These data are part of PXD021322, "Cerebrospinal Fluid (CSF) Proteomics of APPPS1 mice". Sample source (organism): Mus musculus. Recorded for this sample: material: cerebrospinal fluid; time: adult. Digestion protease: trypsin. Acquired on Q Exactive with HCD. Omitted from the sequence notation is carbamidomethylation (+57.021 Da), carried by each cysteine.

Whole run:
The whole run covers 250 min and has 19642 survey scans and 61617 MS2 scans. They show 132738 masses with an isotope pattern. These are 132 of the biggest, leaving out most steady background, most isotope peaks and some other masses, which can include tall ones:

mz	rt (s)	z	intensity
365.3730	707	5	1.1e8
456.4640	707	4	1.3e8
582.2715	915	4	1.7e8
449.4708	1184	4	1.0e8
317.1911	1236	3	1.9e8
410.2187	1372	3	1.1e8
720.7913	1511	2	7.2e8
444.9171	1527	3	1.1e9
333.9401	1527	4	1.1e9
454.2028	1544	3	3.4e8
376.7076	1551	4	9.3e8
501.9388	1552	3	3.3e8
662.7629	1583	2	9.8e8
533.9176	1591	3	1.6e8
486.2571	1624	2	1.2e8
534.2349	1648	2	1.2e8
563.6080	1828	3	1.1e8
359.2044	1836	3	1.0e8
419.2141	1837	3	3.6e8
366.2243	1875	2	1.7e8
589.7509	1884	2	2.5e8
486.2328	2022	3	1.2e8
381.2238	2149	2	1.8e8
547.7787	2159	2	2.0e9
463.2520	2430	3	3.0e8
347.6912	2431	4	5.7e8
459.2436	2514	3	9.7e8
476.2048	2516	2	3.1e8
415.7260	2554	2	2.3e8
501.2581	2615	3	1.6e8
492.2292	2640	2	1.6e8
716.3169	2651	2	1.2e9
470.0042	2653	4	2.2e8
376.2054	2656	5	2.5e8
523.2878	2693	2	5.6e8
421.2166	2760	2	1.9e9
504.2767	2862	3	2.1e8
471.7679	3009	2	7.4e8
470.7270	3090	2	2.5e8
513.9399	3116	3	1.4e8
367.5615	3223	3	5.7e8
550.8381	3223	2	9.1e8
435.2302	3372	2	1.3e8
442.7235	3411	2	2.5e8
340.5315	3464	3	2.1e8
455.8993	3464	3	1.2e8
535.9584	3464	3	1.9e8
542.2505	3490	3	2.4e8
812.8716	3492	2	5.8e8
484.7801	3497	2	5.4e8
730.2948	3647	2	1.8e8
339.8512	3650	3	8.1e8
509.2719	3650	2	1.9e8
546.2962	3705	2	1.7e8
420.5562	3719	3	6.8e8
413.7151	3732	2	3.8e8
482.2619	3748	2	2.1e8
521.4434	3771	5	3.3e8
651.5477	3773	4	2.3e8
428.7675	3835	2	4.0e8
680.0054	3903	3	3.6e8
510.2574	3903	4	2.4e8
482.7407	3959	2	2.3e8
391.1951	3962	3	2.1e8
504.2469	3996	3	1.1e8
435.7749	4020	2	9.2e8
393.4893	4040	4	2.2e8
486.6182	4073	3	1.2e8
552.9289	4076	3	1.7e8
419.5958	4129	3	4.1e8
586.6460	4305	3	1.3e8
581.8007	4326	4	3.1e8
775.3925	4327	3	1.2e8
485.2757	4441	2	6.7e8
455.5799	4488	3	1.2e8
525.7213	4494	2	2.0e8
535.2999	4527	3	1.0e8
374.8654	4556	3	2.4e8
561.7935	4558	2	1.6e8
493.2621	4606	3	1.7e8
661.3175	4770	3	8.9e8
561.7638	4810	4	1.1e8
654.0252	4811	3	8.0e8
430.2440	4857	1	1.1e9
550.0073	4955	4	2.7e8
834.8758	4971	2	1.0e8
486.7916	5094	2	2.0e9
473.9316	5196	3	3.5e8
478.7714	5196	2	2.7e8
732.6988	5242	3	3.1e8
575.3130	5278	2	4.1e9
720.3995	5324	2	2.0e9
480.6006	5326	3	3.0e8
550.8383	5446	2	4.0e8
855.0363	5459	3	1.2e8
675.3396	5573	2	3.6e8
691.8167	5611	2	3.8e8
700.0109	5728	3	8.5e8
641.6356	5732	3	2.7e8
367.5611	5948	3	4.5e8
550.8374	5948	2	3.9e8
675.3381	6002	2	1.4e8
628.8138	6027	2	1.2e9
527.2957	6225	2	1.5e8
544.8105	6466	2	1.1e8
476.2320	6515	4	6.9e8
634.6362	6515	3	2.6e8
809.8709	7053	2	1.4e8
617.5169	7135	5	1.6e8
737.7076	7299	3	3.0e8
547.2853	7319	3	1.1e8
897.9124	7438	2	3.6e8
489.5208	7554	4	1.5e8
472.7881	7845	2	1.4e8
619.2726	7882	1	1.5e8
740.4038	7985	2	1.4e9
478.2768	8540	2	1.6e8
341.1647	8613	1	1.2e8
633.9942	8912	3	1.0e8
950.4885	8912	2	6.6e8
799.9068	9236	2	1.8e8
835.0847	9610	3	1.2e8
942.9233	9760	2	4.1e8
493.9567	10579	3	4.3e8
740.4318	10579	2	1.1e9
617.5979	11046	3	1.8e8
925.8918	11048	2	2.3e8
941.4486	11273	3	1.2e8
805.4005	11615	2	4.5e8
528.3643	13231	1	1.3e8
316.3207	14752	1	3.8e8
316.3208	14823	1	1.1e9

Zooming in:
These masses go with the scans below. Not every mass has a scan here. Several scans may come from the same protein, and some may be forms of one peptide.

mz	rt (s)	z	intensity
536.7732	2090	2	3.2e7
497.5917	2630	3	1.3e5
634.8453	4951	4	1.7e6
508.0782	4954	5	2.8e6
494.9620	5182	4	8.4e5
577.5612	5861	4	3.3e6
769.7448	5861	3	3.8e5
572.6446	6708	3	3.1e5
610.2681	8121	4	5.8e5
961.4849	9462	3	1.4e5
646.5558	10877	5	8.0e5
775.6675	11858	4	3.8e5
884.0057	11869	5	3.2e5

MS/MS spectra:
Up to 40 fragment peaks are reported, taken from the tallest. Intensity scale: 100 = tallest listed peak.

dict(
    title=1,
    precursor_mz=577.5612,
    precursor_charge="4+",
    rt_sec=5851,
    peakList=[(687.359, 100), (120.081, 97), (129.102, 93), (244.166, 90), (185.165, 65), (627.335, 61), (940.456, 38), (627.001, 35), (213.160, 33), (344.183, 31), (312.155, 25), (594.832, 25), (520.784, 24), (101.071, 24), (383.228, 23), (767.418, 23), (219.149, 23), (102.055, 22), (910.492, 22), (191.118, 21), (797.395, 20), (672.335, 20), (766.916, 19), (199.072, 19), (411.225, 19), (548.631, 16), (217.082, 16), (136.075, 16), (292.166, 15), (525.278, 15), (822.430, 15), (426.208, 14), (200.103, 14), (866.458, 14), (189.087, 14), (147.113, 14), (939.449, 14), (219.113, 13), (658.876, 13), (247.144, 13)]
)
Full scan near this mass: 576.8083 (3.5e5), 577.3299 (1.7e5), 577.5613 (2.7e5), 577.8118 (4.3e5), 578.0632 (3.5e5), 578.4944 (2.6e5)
Rank 1: ESLVFAQTDKPIYKPGQMVR
ID confidence: good, 90%
From: Alpha-2-macroglobulin-P (A2m, Q6GQT1)
Peak annotations: immonium Q = 101.07, a1 = 102.06, immonium F = 120.08, immonium Y = 136.08, LV-CO internal = 185.17, a2 = 189.09, FA-CO internal = 191.12, b2-H2O = 199.07, AQ internal = 200.10, LV internal = 213.16, b2 = 217.08, FA internal = 219.11, VF-CO internal = 219.15, VF internal = 247.14, YK internal = 292.17, b3-H2O = 312.16, y6^2 = 344.18, b4-H2O = 411.23, y10^2 = 594.83, y16^3 = 627.00, y16^3 M+1 = 627.34, y11^2 = 658.88, y6 = 687.36, y13^2 = 766.92, y13^2 M+1 = 767.42, y14-NH3^2 = 822.43, y15^2 = 866.46

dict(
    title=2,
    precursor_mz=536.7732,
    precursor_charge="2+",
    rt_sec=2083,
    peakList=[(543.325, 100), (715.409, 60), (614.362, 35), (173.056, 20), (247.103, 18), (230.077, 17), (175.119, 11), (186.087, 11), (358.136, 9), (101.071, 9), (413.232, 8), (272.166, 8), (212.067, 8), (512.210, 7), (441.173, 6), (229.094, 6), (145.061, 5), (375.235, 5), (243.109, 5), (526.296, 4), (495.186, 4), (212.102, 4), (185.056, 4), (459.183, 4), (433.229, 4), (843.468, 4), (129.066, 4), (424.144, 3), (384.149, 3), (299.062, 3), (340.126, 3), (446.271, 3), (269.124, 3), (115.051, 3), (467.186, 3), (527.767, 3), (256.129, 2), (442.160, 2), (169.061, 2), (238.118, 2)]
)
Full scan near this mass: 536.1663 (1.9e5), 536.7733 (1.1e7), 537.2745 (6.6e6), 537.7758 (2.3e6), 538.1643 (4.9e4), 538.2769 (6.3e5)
Rank 1: DGGQTAPASIR
ID confidence: firm, 99%
From: Gelsolin (Gsn, P13020)
Peak annotations: immonium Q = 101.07, GG internal = 115.05, a2 = 145.06, b2 = 173.06, y1 = 175.12, GQ internal = 186.09, b3-H2O = 212.07, b3 = 230.08, PAS-H2O internal = 238.12, GGQ internal = 243.11, PAS internal = 256.13, y5^2 = 272.17, b4-H2O = 340.13, b4 = 358.14, y3 = 375.24, y8-H2O^2 = 413.23, b5-H2O = 441.17, b5-NH3 = 442.16, y4 = 446.27, b5 = 459.18, b6-H2O = 512.21, y5-NH3 = 526.30, p-H2O^2 = 527.77, y5 = 543.33, y6 = 614.36, y7 = 715.41, y8 = 843.47

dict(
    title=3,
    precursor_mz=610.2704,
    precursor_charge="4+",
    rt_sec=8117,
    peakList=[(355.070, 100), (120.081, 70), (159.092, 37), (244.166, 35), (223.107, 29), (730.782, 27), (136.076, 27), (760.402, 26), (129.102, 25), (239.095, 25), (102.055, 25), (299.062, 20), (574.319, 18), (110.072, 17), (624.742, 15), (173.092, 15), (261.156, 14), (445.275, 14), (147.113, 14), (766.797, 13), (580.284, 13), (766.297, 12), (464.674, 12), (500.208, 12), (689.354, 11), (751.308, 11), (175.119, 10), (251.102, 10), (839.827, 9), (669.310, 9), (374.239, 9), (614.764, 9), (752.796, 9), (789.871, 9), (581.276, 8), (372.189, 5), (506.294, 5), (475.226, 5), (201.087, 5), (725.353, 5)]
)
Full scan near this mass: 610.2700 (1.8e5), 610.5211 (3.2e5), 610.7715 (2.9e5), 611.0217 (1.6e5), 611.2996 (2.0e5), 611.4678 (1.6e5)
Rank 1: SQHVQVEEGSEPDAFWEALGGK plus a calcium ion in place of two protons (+37.947 Da), site not determined
ID confidence: good, 90%
From: Gelsolin (Gsn, P13020)
Peak annotations: immonium E = 102.06, immonium H = 110.07, immonium F = 120.08, y1-H2O = 129.10, y1 = 147.11, immonium W = 159.09, EA-CO internal = 173.09, EA internal = 201.09, y3 = 261.16, y7-NH3^2 = 372.19, y4 = 374.24, y5 = 445.28, y6 = 574.32, b5 = 580.28, y11^2 = 614.76, b13^2 = 730.78, y14^2 = 751.31, y7 = 760.40, b14^2 = 766.30, b14^2 M+1 = 766.80, b15^2 = 839.83

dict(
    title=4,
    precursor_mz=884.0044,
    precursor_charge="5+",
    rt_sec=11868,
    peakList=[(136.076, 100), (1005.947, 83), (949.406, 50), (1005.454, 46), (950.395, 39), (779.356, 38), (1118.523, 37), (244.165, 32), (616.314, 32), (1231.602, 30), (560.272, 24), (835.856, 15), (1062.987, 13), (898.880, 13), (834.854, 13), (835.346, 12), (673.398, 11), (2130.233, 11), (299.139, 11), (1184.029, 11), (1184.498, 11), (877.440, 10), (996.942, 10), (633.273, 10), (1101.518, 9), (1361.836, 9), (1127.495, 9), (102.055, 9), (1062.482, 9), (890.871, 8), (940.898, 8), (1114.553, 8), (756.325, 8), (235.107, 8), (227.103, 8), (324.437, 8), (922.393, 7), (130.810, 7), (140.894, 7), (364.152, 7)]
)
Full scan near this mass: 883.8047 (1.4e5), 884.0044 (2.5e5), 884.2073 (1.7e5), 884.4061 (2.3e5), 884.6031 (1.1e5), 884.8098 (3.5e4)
Rank 1: not identified

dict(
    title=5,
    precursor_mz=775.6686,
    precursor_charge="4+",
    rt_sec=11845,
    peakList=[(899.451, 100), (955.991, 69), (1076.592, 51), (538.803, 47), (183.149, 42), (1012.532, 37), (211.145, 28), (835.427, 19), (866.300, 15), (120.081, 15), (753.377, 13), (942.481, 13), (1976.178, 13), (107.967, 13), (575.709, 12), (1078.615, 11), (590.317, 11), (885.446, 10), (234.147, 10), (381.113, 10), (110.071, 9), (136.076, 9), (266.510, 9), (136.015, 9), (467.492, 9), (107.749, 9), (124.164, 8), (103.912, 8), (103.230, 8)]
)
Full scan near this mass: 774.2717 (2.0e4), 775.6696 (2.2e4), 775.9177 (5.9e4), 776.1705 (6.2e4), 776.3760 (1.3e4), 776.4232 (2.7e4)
Rank 1: FRVVSLDENFHPLNELIPLLYIQDSK
ID confidence: tentative, 60%
From: Alpha-2-macroglobulin-P (A2m, Q6GQT1), if the peptide is right
Peak annotations: immonium H = 110.07, immonium F = 120.08, immonium Y = 136.08, PL-CO internal = 183.15, PL internal = 211.15, y2 = 234.15, y9^2 = 538.80, y5 = 590.32, y6 = 753.38, b15^2 = 899.45, b16^2 = 955.99, b17^2 = 1012.53, y9 = 1076.59

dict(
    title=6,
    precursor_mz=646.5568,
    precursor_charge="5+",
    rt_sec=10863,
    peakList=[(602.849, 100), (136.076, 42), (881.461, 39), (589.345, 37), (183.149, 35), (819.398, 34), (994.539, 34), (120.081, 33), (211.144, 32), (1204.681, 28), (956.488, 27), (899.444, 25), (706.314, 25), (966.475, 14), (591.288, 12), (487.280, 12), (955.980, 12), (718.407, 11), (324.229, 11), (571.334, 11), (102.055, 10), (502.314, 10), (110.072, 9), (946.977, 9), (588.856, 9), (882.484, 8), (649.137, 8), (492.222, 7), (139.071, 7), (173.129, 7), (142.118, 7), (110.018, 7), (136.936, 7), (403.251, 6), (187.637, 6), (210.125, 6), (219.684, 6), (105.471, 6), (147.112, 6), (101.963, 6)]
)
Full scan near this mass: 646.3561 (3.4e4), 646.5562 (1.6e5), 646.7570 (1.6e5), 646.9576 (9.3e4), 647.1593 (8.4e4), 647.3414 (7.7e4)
Rank 1: FRVVSLDENFHPLNELIPLLYIQDSKK selected as M+1
ID confidence: good, 90%
From: Alpha-2-macroglobulin-P (A2m, Q6GQT1)
Peak annotations: immonium E = 102.06, immonium H = 110.07, immonium F = 120.08, immonium Y = 136.08, y1 = 147.11, PL-CO internal = 183.15, PL internal = 211.14, LIP internal = 324.23, b3 = 403.25, b4 = 502.31, b5-H2O = 571.33, b5 = 589.35, y10^2 = 602.85, y6 = 718.41, y7 = 881.46, b15^2 = 899.44, b16-H2O^2 = 946.98, b16^2 = 955.98, b16^2 M+1 = 956.49, y8 = 994.54, y10 = 1204.68

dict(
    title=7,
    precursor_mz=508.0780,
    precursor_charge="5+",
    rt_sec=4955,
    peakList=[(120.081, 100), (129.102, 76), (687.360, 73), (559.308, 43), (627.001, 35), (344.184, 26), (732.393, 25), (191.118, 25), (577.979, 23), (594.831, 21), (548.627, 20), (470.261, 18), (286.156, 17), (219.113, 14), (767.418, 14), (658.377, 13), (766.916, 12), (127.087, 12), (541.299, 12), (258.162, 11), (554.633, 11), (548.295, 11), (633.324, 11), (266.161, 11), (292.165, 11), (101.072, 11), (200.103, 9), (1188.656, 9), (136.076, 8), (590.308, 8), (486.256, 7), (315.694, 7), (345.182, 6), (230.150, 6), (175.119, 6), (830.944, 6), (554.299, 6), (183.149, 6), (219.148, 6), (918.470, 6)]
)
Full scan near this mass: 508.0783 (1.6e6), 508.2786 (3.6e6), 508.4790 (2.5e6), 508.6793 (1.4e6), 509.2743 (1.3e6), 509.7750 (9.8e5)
Relative to scan 1, the neutral mass is about 229.14 Da heavier. Shared peaks include scan 1's y6, y6^2, y10^2, y13^2 and y16^3.
Rank 1: TKESLVFAQTDKPIYKPGQMVR
ID confidence: good, 90%
From: Alpha-2-macroglobulin-P (A2m, Q6GQT1)
Peak annotations: immonium Q = 101.07, immonium F = 120.08, immonium Y = 136.08, y1 = 175.12, FA-CO internal = 191.12, AQ internal = 200.10, FA internal = 219.11, b2 = 230.15, YK internal = 292.17, y6^2 = 344.18, b5-H2O = 541.30, y14^3 = 554.30, y14^3 M+1 = 554.63, b5 = 559.31, y15^3 = 577.98, y5 = 590.31, y10^2 = 594.83, y16^3 = 627.00, b6 = 658.38, y6 = 687.36, y13^2 = 766.92, y13^2 M+1 = 767.42, y14^2 = 830.94, y10 = 1188.66

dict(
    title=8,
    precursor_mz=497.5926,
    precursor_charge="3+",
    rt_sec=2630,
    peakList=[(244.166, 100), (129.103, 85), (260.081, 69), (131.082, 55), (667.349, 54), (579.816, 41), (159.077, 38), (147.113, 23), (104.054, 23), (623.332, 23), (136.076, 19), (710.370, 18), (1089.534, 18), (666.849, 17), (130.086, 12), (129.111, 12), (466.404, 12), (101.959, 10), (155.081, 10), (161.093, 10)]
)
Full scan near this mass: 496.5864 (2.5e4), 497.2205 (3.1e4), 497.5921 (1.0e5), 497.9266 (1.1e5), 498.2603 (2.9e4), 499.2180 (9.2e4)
Rank 1: ASSSGATRAVEVMPK
ID confidence: good, 90%
From: Gelsolin (Gsn, P13020)
Peak annotations: immonium M = 104.05, y1-H2O = 129.10, y1-NH3 = 130.09, a2 = 131.08, y1 = 147.11, b2 = 159.08, y2 = 244.17, y11^2 = 579.82, y12^2 = 623.33, y13^2 = 666.85, y14^2 = 710.37

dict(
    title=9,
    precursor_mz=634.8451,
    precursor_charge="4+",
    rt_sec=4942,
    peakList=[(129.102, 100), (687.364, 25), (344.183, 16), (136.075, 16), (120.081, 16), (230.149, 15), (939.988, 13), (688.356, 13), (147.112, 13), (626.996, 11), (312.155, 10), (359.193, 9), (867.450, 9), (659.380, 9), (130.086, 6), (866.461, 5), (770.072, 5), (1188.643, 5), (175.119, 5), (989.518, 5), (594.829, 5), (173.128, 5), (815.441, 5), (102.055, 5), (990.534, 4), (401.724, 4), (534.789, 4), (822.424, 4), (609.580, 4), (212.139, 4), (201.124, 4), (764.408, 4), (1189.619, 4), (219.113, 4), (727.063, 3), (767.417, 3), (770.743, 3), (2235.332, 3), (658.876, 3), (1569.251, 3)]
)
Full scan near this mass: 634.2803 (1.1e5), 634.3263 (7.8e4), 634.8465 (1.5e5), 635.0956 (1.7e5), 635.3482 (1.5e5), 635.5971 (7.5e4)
Same neutral mass as scan 7, at another charge and at about the same time. Recurring here: that scan's b2, y1, y6, y6^2, y10, y10^2 and y16^3.
Rank 1: TKESLVFAQTDKPIYKPGQMVR
ID confidence: good, 90%
From: Alpha-2-macroglobulin-P (A2m, Q6GQT1)
Peak annotations: immonium E = 102.06, immonium F = 120.08, immonium Y = 136.08, SL-CO internal = 173.13, y1 = 175.12, SL internal = 201.12, b2-H2O = 212.14, FA internal = 219.11, b2 = 230.15, y6^2 = 344.18, b3 = 359.19, y10^2 = 594.83, y21^4 = 609.58, y16^3 = 627.00, y11^2 = 658.88, y6 = 687.36, y7 = 815.44, y14-NH3^2 = 822.42, y15^2 = 866.46, y16^2 = 939.99, y17^2 = 989.52, y10 = 1188.64

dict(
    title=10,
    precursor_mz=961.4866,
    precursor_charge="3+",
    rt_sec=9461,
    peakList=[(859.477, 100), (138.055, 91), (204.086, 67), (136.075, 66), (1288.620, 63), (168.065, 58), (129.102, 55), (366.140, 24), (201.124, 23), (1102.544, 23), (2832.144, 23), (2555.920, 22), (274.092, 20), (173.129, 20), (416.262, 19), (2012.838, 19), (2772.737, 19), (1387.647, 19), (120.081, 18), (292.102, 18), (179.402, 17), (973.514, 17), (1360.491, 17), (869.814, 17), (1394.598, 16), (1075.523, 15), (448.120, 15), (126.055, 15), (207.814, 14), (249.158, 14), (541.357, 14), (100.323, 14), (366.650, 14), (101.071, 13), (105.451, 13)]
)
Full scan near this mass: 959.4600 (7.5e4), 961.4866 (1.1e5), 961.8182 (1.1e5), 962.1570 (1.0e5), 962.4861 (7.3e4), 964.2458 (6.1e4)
Rank 1: LYKVSN[+0.9840]GAGSMSVSLVADENPFAQGALR
ID confidence: tentative, 45%
Also possible: LYKVSNGAGSMSVSLVADENPFAQGALR selected as M+1, speculative, 15%
From: Gelsolin (Gsn, P13020), if the peptide is right
Peak annotations for the first candidate: immonium Q = 101.07, immonium F = 120.08, immonium Y = 136.08, a2 = 249.16, y4 = 416.26, y8 = 859.48, y9 = 973.51, y10 = 1102.54, y12 = 1288.62

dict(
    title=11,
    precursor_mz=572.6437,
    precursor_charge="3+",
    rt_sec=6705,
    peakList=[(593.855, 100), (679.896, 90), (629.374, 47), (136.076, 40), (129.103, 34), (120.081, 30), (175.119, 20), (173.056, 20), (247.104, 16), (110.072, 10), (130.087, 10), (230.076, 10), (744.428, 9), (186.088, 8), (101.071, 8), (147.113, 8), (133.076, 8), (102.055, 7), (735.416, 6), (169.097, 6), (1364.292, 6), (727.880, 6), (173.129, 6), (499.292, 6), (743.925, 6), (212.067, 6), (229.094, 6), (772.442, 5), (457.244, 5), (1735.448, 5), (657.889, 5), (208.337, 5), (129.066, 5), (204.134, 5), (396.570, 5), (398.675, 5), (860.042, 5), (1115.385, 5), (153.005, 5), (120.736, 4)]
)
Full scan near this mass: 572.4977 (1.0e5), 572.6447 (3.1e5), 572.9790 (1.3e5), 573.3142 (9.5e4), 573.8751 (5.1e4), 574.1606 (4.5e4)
Compared with scan 2, the neutral mass is about 643.38 Da heavier. Recurring here: that scan's b2, b3 and y1. Shifted by that mass, divided by the ion's charge: that scan's y5^2 to 593.86 (y10^2 here).
Rank 1: DGGQTAPASIRLFQVR
ID confidence: good, 90%
From: Gelsolin (Gsn, P13020)
Peak annotations: immonium Q = 101.07, immonium F = 120.08, AP internal = 169.10, b2 = 173.06, y1 = 175.12, GQ internal = 186.09, b3-H2O = 212.07, b3 = 230.08, y10^2 = 593.86, y11^2 = 629.37, y12^2 = 679.90, y13-NH3^2 = 735.42, y13^2 = 743.93, y13^2 M+1 = 744.43, y14^2 = 772.44

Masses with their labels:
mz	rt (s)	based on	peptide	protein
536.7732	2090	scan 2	DGGQTAPASIR	Gsn
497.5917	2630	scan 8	ASSSGATRAVEVMPK	Gsn
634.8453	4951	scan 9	TKESLVFAQTDKPIYKPGQMVR	A2m
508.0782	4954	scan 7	TKESLVFAQTDKPIYKPGQMVR	A2m
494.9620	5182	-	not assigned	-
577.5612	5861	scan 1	ESLVFAQTDKPIYKPGQMVR	A2m
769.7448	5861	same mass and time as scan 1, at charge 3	ESLVFAQTDKPIYKPGQMVR	A2m
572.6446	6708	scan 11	DGGQTAPASIRLFQVR	Gsn
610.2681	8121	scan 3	SQHVQVEEGSEPDAFWEALGGK and a calcium ion in place of two protons (+37.947 Da), position not fixed by the fragments	Gsn
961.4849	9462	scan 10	LYKVSN[+0.9840]GAGSMSVSLVADENPFAQGALR (only a guess)	Gsn, if the peptide is right
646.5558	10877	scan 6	FRVVSLDENFHPLNELIPLLYIQDSKK selected as M+1	A2m
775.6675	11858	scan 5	FRVVSLDENFHPLNELIPLLYIQDSK (uncertain)	A2m, if the peptide is right
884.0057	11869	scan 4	not assigned	-

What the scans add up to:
- Scans 1, 6, 7 and 9: 3 peptides of Alpha-2-macroglobulin-P (A2m, Q6GQT1). These scans cover residues 130-178 of its 1474 residues. Scan 5 may belong here too.
- Scans 2, 3, 8 and 11: 4 peptides of Gelsolin (Gsn, P13020). These scans cover residues 552-582 and 625-646 of its 780 residues. Scan 10 may belong here too.